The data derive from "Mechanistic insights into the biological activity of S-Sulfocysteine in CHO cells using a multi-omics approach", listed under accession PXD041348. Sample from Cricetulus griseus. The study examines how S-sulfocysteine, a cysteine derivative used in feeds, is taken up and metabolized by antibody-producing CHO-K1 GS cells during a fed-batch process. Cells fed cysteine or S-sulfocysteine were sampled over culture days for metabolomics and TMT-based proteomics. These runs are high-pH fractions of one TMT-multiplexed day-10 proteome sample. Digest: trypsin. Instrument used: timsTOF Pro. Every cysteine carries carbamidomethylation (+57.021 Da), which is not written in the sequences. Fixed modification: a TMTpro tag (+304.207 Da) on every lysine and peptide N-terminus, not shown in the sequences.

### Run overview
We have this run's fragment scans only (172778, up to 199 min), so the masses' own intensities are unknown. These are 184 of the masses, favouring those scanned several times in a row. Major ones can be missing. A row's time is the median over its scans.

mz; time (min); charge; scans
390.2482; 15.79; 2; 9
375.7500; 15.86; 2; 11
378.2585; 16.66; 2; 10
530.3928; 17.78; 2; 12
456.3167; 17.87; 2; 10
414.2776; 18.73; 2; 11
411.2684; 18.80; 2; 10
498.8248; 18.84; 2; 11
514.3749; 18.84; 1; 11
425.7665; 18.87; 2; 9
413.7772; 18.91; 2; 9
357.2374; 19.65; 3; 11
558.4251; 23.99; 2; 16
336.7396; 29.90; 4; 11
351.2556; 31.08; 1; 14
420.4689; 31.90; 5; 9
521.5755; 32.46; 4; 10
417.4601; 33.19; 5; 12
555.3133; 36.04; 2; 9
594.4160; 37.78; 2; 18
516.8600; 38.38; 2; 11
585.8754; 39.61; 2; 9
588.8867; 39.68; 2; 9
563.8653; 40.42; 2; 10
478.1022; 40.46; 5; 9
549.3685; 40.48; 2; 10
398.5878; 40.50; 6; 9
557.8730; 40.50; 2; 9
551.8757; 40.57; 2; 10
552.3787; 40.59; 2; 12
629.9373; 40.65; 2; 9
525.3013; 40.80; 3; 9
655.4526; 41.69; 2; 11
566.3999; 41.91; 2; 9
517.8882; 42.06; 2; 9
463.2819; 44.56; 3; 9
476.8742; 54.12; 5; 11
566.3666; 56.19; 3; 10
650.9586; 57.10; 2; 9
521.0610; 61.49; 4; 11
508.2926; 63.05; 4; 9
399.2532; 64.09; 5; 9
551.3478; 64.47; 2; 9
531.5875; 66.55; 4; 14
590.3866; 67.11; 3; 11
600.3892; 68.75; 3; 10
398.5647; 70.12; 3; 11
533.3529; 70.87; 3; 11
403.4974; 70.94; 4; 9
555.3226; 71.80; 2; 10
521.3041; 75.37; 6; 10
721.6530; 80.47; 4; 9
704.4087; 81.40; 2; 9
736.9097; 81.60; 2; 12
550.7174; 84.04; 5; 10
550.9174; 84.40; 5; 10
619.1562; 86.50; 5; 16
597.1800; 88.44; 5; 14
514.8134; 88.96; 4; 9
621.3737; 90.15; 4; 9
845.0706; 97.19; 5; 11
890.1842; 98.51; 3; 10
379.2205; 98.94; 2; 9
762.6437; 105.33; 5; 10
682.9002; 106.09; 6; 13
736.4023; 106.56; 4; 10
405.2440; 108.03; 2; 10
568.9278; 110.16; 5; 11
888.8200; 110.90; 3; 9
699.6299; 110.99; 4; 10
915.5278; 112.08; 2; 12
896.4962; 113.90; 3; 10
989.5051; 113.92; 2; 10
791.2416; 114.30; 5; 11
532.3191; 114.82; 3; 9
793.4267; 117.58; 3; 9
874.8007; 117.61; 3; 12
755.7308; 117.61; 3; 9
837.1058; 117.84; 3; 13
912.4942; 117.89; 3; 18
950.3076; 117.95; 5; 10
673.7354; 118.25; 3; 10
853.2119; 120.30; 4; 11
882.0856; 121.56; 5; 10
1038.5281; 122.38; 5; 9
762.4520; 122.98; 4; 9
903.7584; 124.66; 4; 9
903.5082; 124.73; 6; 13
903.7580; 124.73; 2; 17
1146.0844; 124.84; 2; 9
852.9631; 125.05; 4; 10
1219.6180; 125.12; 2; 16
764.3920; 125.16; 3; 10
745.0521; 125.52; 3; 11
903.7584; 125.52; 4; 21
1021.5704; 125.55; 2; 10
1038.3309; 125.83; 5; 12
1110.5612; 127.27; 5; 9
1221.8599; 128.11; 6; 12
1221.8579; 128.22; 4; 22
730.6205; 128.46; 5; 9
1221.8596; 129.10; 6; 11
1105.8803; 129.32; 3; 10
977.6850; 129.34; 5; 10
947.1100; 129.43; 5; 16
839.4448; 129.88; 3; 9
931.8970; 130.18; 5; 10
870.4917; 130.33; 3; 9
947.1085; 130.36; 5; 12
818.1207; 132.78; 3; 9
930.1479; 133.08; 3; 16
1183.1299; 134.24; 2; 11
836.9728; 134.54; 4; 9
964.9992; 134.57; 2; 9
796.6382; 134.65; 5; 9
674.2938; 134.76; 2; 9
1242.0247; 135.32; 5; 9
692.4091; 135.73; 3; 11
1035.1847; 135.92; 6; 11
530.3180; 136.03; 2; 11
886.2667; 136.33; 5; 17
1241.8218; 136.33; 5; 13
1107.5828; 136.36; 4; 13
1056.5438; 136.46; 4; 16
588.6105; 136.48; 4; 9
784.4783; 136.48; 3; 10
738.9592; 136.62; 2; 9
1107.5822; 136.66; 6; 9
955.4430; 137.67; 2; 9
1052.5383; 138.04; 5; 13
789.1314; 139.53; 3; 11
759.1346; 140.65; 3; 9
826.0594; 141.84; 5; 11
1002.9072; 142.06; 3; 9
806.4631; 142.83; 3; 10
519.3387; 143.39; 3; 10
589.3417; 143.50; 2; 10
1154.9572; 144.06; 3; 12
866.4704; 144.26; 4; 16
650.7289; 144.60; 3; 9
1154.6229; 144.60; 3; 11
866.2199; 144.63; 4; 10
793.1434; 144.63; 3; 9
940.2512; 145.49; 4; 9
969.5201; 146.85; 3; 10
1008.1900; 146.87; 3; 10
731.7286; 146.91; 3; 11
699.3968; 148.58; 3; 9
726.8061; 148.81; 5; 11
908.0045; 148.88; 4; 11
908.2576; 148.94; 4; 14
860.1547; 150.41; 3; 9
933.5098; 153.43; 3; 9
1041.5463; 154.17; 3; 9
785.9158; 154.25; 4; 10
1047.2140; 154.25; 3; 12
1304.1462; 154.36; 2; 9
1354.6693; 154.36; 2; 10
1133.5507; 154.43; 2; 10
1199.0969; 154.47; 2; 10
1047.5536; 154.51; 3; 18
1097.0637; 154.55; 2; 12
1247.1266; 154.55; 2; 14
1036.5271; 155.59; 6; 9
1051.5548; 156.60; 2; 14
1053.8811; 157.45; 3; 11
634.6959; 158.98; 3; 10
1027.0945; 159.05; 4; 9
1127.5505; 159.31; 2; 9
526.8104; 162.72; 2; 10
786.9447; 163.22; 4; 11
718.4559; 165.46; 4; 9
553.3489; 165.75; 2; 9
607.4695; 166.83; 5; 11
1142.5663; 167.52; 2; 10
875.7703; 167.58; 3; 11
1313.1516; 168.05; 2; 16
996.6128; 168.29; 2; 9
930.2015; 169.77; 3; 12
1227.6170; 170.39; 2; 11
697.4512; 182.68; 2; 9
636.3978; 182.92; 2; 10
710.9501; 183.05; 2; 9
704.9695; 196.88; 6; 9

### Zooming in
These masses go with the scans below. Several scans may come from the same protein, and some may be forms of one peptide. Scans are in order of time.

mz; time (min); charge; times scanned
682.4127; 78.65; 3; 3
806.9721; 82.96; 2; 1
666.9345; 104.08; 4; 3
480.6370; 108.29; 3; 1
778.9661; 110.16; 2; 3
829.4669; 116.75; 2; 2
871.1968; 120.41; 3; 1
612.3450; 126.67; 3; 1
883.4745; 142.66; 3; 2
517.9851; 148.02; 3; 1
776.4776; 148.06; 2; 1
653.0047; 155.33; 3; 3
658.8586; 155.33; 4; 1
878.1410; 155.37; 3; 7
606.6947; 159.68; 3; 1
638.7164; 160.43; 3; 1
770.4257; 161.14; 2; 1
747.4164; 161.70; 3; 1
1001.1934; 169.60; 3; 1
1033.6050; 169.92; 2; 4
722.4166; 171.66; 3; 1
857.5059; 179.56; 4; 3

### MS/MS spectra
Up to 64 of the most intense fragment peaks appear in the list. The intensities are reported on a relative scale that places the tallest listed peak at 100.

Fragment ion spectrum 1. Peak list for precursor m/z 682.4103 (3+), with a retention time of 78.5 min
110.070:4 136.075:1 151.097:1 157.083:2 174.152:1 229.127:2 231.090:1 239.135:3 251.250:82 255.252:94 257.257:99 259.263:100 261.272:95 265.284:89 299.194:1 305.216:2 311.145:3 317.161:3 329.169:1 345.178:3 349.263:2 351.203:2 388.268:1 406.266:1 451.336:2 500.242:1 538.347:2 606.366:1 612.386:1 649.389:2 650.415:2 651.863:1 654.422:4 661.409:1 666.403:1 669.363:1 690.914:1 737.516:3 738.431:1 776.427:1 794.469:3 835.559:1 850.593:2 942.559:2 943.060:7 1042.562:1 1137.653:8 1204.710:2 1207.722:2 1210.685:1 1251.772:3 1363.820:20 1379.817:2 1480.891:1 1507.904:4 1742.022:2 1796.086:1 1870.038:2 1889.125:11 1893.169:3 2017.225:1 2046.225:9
Peptide matches: {"KLAGCLQQSK": "strong, 90%"}
From: DNA-directed RNA polymerase (I79_009193, G3HF40)
Identified fragments: 538.347 is y2, 666.403 is y3, 794.469 is y4, 737.516 is b1, 850.593 is b2, 1251.772 is b6, 1379.817 is b7, 1507.904 is b8, 649.389 is y3-17

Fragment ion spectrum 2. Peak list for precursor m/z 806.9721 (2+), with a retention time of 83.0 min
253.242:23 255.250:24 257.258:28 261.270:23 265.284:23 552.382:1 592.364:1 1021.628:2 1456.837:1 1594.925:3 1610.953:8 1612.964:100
Peptide matches: {"LAGCLQQSK": "weak, 60%", "something unlisted": "weak, 40%"}
From: DNA-directed RNA polymerase (I79_009193, G3HF40), if the peptide is right
Identified fragments: -

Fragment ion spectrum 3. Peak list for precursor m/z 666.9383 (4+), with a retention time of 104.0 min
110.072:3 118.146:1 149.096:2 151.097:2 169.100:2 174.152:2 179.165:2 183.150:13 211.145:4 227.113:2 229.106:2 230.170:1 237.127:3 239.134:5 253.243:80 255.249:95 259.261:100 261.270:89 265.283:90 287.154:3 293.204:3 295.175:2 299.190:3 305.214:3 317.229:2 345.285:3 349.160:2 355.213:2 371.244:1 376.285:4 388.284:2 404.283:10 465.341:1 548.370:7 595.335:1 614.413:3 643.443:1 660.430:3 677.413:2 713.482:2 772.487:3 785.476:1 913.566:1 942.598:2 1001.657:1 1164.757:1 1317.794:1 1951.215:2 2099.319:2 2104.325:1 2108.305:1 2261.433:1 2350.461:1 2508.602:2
Peptide matches: {"VPLVAEKPLKEPK": "strong, 90%"}
From: Glycine--tRNA ligase (Gars1, A0A9J7JZ26)
Identified fragments: 548.370 is y2, 677.413 is y3, 660.430 is y6^2, 2261.433 is y12, 404.283 is b1, 614.413 is b3, 713.482 is b4, 913.566 is b6, 2099.319 is b11-18, 376.285 is a1, 305.214 is cleaved tag

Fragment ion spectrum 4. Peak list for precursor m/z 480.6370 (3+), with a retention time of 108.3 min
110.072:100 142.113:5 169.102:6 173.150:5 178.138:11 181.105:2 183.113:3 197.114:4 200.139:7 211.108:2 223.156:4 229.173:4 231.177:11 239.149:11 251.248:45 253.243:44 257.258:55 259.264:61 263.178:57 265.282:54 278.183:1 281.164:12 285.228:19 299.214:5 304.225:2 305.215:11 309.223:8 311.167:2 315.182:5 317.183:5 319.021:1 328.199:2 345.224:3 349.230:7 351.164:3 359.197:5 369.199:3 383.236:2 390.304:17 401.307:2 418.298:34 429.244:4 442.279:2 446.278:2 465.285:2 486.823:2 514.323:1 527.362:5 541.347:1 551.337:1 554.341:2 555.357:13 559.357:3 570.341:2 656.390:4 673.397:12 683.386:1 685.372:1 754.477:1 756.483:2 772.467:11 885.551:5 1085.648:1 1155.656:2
Peptide matches: {"IHLVNLTGLR": "very strong, 99%"}
From: DNA-directed RNA polymerase (I79_009193, G3HF40)
Identified fragments: 345.224 is y3, 559.357 is y5, 673.397 is y6, 772.467 is y7, 885.551 is y8, 418.298 is b1, 555.357 is b2, 278.183 is b2^2, 328.199 is y3-17, 429.244 is y4-17, 541.347 is y5-18, 390.304 is a1, 527.362 is a2, 110.072 is Imm-H, 305.215 is cleaved tag

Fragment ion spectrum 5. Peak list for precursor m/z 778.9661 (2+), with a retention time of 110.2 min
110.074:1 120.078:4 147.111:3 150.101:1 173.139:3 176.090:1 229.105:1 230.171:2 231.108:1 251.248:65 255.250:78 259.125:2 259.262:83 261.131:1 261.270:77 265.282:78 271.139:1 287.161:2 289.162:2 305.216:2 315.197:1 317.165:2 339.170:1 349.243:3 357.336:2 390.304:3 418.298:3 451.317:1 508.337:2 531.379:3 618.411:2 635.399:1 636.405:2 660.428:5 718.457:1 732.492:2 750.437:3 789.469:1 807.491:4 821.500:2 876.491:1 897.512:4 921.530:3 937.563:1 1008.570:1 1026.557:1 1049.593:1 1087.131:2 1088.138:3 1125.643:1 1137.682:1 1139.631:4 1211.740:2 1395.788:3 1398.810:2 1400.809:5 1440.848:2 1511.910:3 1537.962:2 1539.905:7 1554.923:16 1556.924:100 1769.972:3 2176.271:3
Peptide matches: {"LLEFNQGK": "strong, 90%"}
From: Glycine--tRNA ligase (Gars1, A0A9J7JZ26)
Identified fragments: 451.317 is y1, 508.337 is y2, 636.405 is y3, 750.437 is y4, 897.512 is y5, 1026.557 is y6, 1139.631 is y7, 418.298 is b1, 531.379 is b2, 660.428 is b3, 807.491 is b4, 921.530 is b5, 1049.593 is b6, 789.469 is b4-18, 390.304 is a1, 1556.924 is prec, 120.078 is Imm-F, 305.216 is cleaved tag

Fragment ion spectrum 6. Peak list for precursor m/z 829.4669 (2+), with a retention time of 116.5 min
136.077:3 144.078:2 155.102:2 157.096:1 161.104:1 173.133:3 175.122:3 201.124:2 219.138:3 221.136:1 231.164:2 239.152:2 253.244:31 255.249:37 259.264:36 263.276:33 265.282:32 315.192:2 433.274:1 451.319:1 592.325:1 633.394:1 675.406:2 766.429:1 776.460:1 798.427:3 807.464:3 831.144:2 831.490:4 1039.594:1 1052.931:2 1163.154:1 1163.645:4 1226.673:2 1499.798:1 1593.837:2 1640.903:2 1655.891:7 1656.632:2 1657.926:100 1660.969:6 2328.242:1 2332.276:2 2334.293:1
Peptide matches: {"QTVMTVVYGVTR": "strong, 90%"}
From: DNA-directed RNA polymerase (I79_009193, G3HF40)
Identified fragments: 175.122 is y1, 433.274 is b1, 633.394 is b3, 1226.673 is b8, 1657.926 is prec, 136.077 is Imm-Y

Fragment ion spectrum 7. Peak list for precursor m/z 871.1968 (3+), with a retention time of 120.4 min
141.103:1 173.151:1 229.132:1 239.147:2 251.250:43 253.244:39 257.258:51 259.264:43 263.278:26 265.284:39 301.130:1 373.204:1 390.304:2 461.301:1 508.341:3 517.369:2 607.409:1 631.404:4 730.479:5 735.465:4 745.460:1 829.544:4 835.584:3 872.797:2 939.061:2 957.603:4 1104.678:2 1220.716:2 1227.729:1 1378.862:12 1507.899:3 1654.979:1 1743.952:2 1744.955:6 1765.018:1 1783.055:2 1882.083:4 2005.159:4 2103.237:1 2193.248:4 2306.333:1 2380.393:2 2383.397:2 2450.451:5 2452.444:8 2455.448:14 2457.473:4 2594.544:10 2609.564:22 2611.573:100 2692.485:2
Peptide matches: {"IVNVVQFEPNKGAVGK": "strong, 90%"}
From: Glycine--tRNA ligase (Gars1, A0A9J7JZ26)
Identified fragments: 508.341 is y2, 607.409 is y3, 735.465 is y5, 1378.862 is y8, 1507.899 is y9, 1654.979 is y10, 1783.055 is y11, 1882.083 is y12, 517.369 is b2, 631.404 is b3, 730.479 is b4, 829.544 is b5, 957.603 is b6, 1104.678 is b7, 939.061 is b11^2, 2005.159 is b13, 745.460 is y9-18^2, 1765.018 is y11-18, 390.304 is a1, 2611.573 is prec

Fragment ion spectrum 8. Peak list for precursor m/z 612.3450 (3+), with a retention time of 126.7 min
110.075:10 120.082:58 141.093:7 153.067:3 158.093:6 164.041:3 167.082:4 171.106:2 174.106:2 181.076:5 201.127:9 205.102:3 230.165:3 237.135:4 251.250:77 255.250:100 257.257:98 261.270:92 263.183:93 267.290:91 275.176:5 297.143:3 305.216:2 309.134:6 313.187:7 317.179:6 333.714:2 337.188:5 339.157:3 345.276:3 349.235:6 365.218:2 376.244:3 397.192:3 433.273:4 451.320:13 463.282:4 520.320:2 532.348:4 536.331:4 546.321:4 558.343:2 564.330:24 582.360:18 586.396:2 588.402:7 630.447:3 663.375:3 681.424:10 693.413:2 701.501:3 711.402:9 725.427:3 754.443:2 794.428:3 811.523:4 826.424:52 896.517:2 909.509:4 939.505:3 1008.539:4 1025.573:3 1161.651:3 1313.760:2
Peptide matches: {"TGTFDLSQVMK": "very strong, 99%"}
From: DNA-directed RNA polymerase (I79_009193, G3HF40)
Identified fragments: 451.320 is y1, 582.360 is y2, 681.424 is y3, 896.517 is y5, 463.282 is b2, 564.330 is b3, 711.402 is b4, 826.424 is b5, 939.505 is b6, 546.321 is b3-18, 1008.539 is b7-18, 536.331 is a3, 120.082 is Imm-F, 305.216 is cleaved tag

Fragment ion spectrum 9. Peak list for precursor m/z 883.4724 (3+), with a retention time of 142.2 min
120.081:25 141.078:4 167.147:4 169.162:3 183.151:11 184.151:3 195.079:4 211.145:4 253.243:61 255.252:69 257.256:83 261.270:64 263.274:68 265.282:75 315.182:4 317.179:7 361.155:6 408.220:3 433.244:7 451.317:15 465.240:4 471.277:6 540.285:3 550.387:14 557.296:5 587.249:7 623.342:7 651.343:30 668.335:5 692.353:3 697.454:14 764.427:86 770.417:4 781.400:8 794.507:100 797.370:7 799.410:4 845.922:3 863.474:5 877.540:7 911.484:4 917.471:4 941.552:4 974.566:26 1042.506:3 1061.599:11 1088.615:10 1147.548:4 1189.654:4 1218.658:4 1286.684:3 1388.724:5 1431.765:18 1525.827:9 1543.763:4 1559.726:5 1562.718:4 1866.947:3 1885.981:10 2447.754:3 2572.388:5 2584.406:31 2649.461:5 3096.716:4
Peptide matches: {"CSVLPLSQNQEFM[Oxidation]PFVK": "very strong, 99%"}
From: Glycine--tRNA ligase (Gars1, A0A9J7JZ26)
Identified fragments: 451.317 is y1, 550.387 is y2, 697.454 is y3, 794.507 is y4, 941.552 is y5, 471.277 is y5^2, 1088.615 is y6, 465.240 is b1, 651.343 is b3, 764.427 is b4, 974.566 is b6, 1061.599 is b7, 1189.654 is b8, 1431.765 is b10, 877.540 is y5-64, 1866.947 is y13-18, 1286.684 is b9-17, 1543.763 is b11-17, 623.342 is a3, 668.335 is int PLSQNQ, 120.081 is Imm-F

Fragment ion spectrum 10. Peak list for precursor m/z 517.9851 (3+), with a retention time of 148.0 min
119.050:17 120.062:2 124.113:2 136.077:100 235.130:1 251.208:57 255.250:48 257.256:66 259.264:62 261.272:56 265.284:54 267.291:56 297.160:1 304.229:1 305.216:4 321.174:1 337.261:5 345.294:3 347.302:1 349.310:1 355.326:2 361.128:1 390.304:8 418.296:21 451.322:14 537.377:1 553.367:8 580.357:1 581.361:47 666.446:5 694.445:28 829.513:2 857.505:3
Peptide matches: {"IYLYLMK": "strong, 95%"}
From: Glycine--tRNA ligase (Gars1, A0A9J7JZ26)
Identified fragments: 451.322 is y1, 418.296 is b1, 581.361 is b2, 694.445 is b3, 857.505 is b4, 390.304 is a1, 553.367 is a2, 666.446 is a3, 829.513 is a4, 136.077 is Imm-Y, 305.216 is cleaved tag

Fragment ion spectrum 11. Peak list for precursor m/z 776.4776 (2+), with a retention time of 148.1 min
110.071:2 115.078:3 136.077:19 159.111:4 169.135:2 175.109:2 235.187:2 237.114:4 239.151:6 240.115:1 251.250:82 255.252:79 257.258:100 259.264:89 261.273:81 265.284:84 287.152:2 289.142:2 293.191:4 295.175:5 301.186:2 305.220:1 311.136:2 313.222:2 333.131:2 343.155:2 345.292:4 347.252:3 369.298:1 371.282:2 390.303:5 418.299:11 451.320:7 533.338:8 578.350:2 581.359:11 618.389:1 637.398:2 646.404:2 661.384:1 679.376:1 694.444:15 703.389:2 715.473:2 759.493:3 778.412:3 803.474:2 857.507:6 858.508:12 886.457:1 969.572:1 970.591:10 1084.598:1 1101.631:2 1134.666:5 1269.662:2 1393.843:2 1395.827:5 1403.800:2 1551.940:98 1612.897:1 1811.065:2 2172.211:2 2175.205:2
The same neutral mass as scan 10, in a different charge state and at about the same time. Shared peaks include scan 10's b1, b2, b3, b4 and y1.
Peptide matches: {"IYLYLMK": "strong, 90%"}
From: Glycine--tRNA ligase (Gars1, A0A9J7JZ26)
Identified fragments: 451.320 is y1, 858.508 is y4, 1134.666 is y6, 418.299 is b1, 581.359 is b2, 694.444 is b3, 857.507 is b4, 970.591 is b5, 1101.631 is b6, 390.303 is a1, 1551.940 is prec, 136.077 is Imm-Y

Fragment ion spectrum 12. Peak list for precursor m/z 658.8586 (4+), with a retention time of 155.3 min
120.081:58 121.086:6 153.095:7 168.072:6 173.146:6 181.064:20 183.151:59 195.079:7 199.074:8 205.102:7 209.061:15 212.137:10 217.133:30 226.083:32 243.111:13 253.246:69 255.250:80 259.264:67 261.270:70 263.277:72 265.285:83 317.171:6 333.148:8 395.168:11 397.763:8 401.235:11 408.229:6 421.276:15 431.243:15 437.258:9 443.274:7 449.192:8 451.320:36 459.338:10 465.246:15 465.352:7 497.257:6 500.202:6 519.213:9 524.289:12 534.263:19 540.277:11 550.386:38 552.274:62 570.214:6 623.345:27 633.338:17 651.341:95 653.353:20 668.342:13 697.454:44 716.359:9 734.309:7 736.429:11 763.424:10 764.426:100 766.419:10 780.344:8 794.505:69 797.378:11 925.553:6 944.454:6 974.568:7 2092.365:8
Relative to scan 9, the neutral mass is about 15.99 Da lighter. The peaks in common include scan 9's b1, b3, b4, b6, y1, y2, y3 and y4. Moved by the same mass: scan 9's y5 to 925.553.
Peptide matches: {"CSVLPLSQNQEFMPFVK": "very strong, 99%"}
From: Glycine--tRNA ligase (Gars1, A0A9J7JZ26)
Identified fragments: 451.320 is y1, 550.386 is y2, 697.454 is y3, 794.505 is y4, 397.763 is y4^2, 925.553 is y5, 465.246 is b1, 552.274 is b2, 651.341 is b3, 764.426 is b4, 974.568 is b6, 534.263 is b2-18, 633.338 is b3-18, 524.289 is a2, 623.345 is a3, 736.429 is a4, 540.277 is int PLSQN, 120.081 is Imm-F, 121.086 is Imm-F 13C

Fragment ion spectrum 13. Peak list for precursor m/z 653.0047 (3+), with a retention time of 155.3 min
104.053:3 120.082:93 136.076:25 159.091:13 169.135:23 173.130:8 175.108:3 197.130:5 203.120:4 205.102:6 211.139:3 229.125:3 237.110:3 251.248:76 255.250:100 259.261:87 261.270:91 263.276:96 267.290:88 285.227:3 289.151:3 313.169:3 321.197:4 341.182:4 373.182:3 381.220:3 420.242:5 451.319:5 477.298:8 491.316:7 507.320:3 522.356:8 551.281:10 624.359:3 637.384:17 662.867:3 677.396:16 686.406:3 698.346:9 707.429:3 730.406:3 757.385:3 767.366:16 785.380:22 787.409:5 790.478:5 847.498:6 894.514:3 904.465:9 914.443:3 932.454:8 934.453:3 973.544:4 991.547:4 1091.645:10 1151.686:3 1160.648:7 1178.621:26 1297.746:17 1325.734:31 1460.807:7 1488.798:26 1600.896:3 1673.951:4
Peptide matches: {"DMFSFMGSLDAK": "very strong, 99%"}
From: Ankyrin repeat and LEM domain-containing protein 1 (H671_1g1658, A0A061ILI1)
Identified fragments: 451.319 is y1, 522.356 is y2, 637.384 is y3, 894.514 is y6, 420.242 is b1, 551.281 is b2, 698.346 is b3, 785.380 is b4, 932.454 is b5, 767.366 is b4-18, 914.443 is b5-18, 757.385 is a4, 104.053 is Imm-M, 120.082 is Imm-F

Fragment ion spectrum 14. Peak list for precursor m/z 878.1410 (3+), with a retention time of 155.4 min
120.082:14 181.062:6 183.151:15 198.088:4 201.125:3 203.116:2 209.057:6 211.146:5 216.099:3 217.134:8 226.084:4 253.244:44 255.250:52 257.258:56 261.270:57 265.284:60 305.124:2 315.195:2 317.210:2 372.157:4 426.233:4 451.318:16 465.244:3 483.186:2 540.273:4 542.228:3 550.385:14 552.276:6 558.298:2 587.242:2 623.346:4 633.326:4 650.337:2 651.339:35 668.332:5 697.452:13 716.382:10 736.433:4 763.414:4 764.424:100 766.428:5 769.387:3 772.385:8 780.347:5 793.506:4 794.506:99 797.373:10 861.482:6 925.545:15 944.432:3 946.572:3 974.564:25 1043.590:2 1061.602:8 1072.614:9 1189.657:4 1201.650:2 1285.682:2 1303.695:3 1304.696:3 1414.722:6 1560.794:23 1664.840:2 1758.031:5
Same neutral mass as scan 12, in a different charge state and at about the same time. Recurring here: scan 12's b3, b4, b6, y1, y2, y3, y4 and y5.
Peptide matches: {"CSVLPLSQNQEFMPFVK": "very strong, 99%"}
From: Glycine--tRNA ligase (Gars1, A0A9J7JZ26)
Identified fragments: 451.318 is y1, 550.385 is y2, 697.452 is y3, 794.506 is y4, 925.545 is y5, 1072.614 is y6, 1201.650 is y7, 465.244 is b1, 552.276 is b2, 651.339 is b3, 764.424 is b4, 861.482 is b5, 974.564 is b6, 1061.602 is b7, 1189.657 is b8, 1303.695 is b9, 1560.794 is b11, 633.326 is b3-18, 1043.590 is b7-18, 1285.682 is b9-18, 1414.722 is b10-17, 623.346 is a3, 736.433 is a4, 946.572 is a6, 198.088 is int SQ-18, 216.099 is int SQ, 426.233 is int PLSQ, 540.273 is int PLSQN, 668.332 is int PLSQNQ, 120.082 is Imm-F, 1304.696 is b9 13C

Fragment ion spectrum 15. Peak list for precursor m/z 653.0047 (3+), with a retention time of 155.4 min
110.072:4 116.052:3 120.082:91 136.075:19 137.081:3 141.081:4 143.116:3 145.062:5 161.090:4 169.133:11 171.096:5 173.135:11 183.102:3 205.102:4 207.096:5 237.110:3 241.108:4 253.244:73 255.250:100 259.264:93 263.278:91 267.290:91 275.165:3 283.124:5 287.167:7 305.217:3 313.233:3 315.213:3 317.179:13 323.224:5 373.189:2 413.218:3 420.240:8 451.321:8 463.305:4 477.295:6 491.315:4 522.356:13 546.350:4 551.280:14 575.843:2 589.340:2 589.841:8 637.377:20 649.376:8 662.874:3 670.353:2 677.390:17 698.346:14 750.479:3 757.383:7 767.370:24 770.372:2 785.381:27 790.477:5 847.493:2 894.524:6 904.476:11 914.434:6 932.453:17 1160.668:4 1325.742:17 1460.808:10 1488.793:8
Same precursor as scan 13 and at about the same time. The peaks in common include scan 13's b2, b3, b4, b5, y1, y2, y3 and y6.
Peptide matches: {"DMFSFMGSLDAK": "very strong, 99%"}
From: Ankyrin repeat and LEM domain-containing protein 1 (H671_1g1658, A0A061ILI1)
Identified fragments: 451.321 is y1, 522.356 is y2, 637.377 is y3, 750.479 is y4, 894.524 is y6, 420.240 is b1, 551.280 is b2, 698.346 is b3, 785.381 is b4, 932.453 is b5, 767.370 is b4-18, 914.434 is b5-18, 670.353 is a3, 757.383 is a4, 120.082 is Imm-F

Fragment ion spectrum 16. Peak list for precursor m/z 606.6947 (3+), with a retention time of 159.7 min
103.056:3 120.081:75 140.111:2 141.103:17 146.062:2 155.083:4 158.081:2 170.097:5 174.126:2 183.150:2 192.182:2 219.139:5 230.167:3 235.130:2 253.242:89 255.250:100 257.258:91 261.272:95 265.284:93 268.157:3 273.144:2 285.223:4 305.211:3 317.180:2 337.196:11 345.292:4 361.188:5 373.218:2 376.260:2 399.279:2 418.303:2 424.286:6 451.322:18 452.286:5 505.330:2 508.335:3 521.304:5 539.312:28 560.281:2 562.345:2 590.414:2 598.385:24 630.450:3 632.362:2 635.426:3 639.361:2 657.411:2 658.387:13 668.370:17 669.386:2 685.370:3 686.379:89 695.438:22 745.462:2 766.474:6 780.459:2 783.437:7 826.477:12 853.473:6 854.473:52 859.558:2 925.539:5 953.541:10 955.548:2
Peptide matches: {"FSFPAVVAPFK": "very strong, 99%"}
From: Glycine--tRNA ligase (Gars1, A0A9J7JZ26)
Identified fragments: 451.322 is y1, 598.385 is y2, 695.438 is y3, 766.474 is y4, 452.286 is b1, 539.312 is b2, 686.379 is b3, 783.437 is b4, 854.473 is b5, 953.541 is b6, 521.304 is b2-18, 668.370 is b3-18, 424.286 is a1, 658.387 is a3, 826.477 is a5, 925.539 is a6, 120.081 is Imm-F, 305.211 is cleaved tag

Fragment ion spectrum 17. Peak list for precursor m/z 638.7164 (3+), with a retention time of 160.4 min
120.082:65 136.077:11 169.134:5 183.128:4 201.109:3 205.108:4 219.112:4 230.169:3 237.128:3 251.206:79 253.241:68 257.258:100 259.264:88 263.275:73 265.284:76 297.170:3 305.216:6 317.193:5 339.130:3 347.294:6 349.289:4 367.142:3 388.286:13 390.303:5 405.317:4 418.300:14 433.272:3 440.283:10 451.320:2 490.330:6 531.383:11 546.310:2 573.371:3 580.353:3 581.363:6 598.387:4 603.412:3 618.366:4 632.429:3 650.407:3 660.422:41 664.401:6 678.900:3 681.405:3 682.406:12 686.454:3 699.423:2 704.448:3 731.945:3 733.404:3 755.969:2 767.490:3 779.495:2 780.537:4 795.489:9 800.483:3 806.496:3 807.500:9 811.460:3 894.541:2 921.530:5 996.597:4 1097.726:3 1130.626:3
Against scan 5, the neutral mass is about 357.21 Da heavier. The peaks in common include scan 5's b1, b2, b3, b4 and b5.
Peptide matches: {"LLEFNQGKLPF": "weak, 50%", "something unlisted": "weak, 50%"}
From: Glycine--tRNA ligase (Gars1, A0A9J7JZ26), if the peptide is right
Identified fragments: 433.272 is y5^2, 418.300 is b1, 531.383 is b2, 660.422 is b3, 807.500 is b4, 921.530 is b5, 390.303 is a1, 632.429 is a3, 779.495 is a4, 120.082 is Imm-F, 305.216 is cleaved tag

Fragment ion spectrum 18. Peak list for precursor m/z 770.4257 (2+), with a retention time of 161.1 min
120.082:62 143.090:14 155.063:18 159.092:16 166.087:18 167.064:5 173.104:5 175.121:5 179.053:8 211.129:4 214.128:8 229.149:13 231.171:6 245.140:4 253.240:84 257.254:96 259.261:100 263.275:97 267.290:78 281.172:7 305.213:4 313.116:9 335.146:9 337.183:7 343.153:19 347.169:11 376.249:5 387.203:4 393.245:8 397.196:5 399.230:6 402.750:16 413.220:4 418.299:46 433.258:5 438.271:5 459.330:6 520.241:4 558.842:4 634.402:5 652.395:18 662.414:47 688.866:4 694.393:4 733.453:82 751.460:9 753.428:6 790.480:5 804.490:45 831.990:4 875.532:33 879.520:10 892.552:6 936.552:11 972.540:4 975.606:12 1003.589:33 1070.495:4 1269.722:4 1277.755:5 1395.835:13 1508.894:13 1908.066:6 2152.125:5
Peptide matches: {"LPFAAAQIGNSF": "very strong, 99%"}
From: Glycine--tRNA ligase (Gars1, A0A9J7JZ26)
Identified fragments: 166.087 is y1, 418.299 is b1, 662.414 is b3, 733.453 is b4, 804.490 is b5, 875.532 is b6, 1003.589 is b7, 520.241 is y5-17, 1269.722 is b10-18, 387.203 is int PFAA, 120.082 is Imm-F, 305.213 is cleaved tag

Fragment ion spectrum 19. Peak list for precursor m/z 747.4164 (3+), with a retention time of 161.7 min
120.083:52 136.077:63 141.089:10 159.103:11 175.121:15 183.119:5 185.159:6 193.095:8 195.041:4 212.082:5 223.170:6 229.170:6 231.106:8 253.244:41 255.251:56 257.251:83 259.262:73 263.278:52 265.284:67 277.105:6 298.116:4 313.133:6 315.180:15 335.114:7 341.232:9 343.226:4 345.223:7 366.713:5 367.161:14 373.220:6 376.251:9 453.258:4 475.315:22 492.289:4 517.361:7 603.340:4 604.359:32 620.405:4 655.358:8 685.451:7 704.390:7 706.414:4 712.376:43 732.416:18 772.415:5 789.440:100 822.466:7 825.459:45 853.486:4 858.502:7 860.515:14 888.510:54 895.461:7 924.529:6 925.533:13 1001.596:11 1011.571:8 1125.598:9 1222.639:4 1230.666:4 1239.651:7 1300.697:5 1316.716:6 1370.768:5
Peptide matches: {"AVEQGVINNSVLGYFIGR": "very strong, 99%"}
From: Glycine--tRNA ligase (Gars1, A0A9J7JZ26)
Identified fragments: 175.121 is y1, 345.223 is y3, 492.289 is y4, 655.358 is y5, 712.376 is y6, 825.459 is y7, 924.529 is y8, 1011.571 is y9, 1125.598 is y10, 1239.651 is y11, 376.251 is b1, 475.315 is b2, 604.359 is b3, 732.416 is b4, 789.440 is b5, 888.510 is b6, 1001.596 is b7, 1316.716 is b10, 1222.639 is y11-17, 772.415 is b5-17, 860.515 is a6, 120.083 is Imm-F, 136.077 is Imm-Y

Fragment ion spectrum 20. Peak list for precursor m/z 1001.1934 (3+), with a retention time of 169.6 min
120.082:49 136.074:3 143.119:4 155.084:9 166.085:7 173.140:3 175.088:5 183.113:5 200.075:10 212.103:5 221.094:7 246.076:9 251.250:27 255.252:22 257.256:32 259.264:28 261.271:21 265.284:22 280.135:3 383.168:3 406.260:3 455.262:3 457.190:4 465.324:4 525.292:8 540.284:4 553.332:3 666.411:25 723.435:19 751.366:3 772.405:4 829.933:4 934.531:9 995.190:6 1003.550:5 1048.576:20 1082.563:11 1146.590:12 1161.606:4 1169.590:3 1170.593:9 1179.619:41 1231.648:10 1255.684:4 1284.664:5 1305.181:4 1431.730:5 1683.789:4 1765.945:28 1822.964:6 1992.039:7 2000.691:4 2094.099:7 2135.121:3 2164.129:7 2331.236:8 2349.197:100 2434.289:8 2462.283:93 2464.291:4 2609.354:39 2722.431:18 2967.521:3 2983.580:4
Peptide matches: {"TFIGPGGNMPGYLRPETAQGIFLNF": "very strong, 99%"}
From: Glycine--tRNA ligase (Gars1, A0A9J7JZ26)
Identified fragments: 166.085 is y1, 540.284 is y4, 1822.964 is y16, 406.260 is b1, 553.332 is b2, 666.411 is b3, 723.435 is b4, 934.531 is b7, 1048.576 is b8, 1179.619 is b9, 1765.945 is b14, 1992.039 is b16, 2164.129 is b18, 1082.563 is b18^2, 1146.590 is b19^2, 2349.197 is b20, 2462.283 is b21, 1231.648 is b21^2, 2609.354 is b22, 1305.181 is b22^2, 2722.431 is b23, 1161.606 is b9-18, 2434.289 is a21, 995.190 is prec-18^3, 212.103 is int GPG, 221.094 is int GY, 457.190 is int PGGNM, 120.082 is Imm-F, 136.074 is Imm-Y

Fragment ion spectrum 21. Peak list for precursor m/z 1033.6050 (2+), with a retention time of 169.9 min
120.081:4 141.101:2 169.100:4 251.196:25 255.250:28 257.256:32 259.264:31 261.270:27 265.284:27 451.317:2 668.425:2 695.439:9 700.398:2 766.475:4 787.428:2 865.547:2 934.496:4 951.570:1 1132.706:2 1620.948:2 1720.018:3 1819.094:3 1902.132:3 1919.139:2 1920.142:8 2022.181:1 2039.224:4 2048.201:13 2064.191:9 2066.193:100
Relative to scan 16, the neutral mass is about 248.13 Da heavier. Shared peaks include scan 16's y1, y3 and y4. Shifted by that mass: scan 16's b2 to 787.428 (b4 here), b3 to 934.496 (b5 here).
Peptide matches: {"TFFSFPAVVAPFK": "strong, 90%"}
From: Glycine--tRNA ligase (Gars1, A0A9J7JZ26)
Identified fragments: 451.317 is y1, 695.439 is y3, 766.475 is y4, 865.547 is y5, 1132.706 is y8, 700.398 is b3, 787.428 is b4, 934.496 is b5, 2066.193 is prec, 120.081 is Imm-F

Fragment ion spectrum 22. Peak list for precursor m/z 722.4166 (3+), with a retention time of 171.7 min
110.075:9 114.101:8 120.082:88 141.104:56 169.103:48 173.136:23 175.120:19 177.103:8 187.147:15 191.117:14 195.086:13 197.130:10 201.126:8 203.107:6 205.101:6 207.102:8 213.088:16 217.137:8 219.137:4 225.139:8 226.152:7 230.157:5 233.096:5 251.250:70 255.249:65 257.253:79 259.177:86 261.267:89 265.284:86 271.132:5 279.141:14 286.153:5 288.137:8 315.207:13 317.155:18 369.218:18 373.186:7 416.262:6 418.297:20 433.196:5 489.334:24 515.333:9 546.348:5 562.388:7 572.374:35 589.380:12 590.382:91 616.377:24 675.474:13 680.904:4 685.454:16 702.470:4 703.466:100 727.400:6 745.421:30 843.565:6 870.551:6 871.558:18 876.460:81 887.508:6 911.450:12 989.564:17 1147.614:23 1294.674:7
Peptide matches: {"IATIPAFGTIMETVIQR": "very strong, 99%"}
From: LisH domain and HEAT repeat-containing protein (H671_5g14808, A0A061I5P3)
Identified fragments: 175.120 is y1, 416.262 is y3, 515.333 is y4, 616.377 is y5, 745.421 is y6, 876.460 is y7, 1147.614 is y10, 1294.674 is y11, 418.297 is b1, 489.334 is b2, 590.382 is b3, 703.466 is b4, 871.558 is b6, 286.153 is y2-17, 572.374 is b3-18, 685.454 is b4-18, 562.388 is a3, 675.474 is a4, 843.565 is a6, 373.186 is int PAFG, 120.082 is Imm-F

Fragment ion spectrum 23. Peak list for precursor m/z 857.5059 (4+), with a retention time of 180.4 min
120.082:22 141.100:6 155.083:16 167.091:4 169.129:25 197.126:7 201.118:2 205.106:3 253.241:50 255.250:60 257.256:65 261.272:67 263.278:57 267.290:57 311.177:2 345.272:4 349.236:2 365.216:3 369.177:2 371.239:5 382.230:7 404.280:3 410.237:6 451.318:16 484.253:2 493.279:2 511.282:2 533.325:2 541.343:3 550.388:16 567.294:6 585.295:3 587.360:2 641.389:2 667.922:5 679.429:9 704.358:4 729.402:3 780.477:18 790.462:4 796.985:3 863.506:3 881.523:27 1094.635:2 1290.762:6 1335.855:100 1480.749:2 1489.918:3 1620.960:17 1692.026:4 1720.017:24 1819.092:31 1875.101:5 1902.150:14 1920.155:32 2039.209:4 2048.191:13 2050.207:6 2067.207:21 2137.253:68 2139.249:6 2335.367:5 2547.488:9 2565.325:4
Peptide matches: none found
Some peaks fit a peptide that may have been co-isolated: VETGVLKPGMVVTFAPVNVTTEVK, 4+, precursor 857.75. Ions: 451.318 is y1, 533.325 is b2, 550.388 is y2, 679.429 is y3, 780.477 is y4, 790.462 is b5, 881.523 is y5, 1094.635 is y7, 1290.762 is y9, 1335.855 is b7, 1489.918 is b9, 1620.960 is b10, 1819.092 is b12, 1920.155 is b13, 2067.207 is b14, 2547.488 is b19

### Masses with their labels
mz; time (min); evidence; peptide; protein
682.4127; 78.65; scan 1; KLAGCLQQSK; DNA-directed RNA polymerase (G3HF40)
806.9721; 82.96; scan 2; LAGCLQQSK (uncertain); DNA-directed RNA polymerase (G3HF40), if the peptide is right
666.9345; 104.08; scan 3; VPLVAEKPLKEPK; Gars1
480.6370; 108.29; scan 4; IHLVNLTGLR; DNA-directed RNA polymerase (G3HF40)
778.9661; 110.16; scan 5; LLEFNQGK; Gars1
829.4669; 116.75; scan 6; QTVMTVVYGVTR; DNA-directed RNA polymerase (G3HF40)
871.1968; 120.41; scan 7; IVNVVQFEPNKGAVGK; Gars1
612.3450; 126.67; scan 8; TGTFDLSQVMK; DNA-directed RNA polymerase (G3HF40)
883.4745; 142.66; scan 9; CSVLPLSQNQEFM[Oxidation]PFVK; Gars1
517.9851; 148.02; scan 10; IYLYLMK; Gars1
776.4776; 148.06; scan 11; IYLYLMK; Gars1
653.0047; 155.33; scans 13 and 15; DMFSFMGSLDAK; Ankyrin repeat and LEM domain-containing protein 1 (A0A061ILI1)
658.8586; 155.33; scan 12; CSVLPLSQNQEFMPFVK; Gars1
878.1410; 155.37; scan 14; CSVLPLSQNQEFMPFVK; Gars1
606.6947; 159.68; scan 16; FSFPAVVAPFK; Gars1
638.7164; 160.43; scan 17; LLEFNQGKLPF (uncertain); Gars1, if the peptide is right
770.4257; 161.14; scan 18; LPFAAAQIGNSF; Gars1
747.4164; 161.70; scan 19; AVEQGVINNSVLGYFIGR; Gars1
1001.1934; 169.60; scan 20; TFIGPGGNMPGYLRPETAQGIFLNF; Gars1
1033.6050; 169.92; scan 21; TFFSFPAVVAPFK; Gars1
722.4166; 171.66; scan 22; IATIPAFGTIMETVIQR; LisH domain and HEAT repeat-containing protein (A0A061I5P3)
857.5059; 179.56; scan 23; unknown; -

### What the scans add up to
- Scans 1, 4, 6 and 8: 4 peptides of DNA-directed RNA polymerase (I79_009193, G3HF40). These scans cover residues 136-145, 811-820, 960-971 and 1216-1226 of its 1232 residues. Scan 2 may belong here too.
- Scans 3, 5, 7, 9, 10, 11, 12, 14, 16, 18, 19, 20 and 21: 10 peptides of Glycine--tRNA ligase (Gars1, A0A9J7JZ26). These scans cover residues 280-304, 307-326, 391-415, 474-502 and 599-628 of its 735 residues. Scan 17 may belong here too.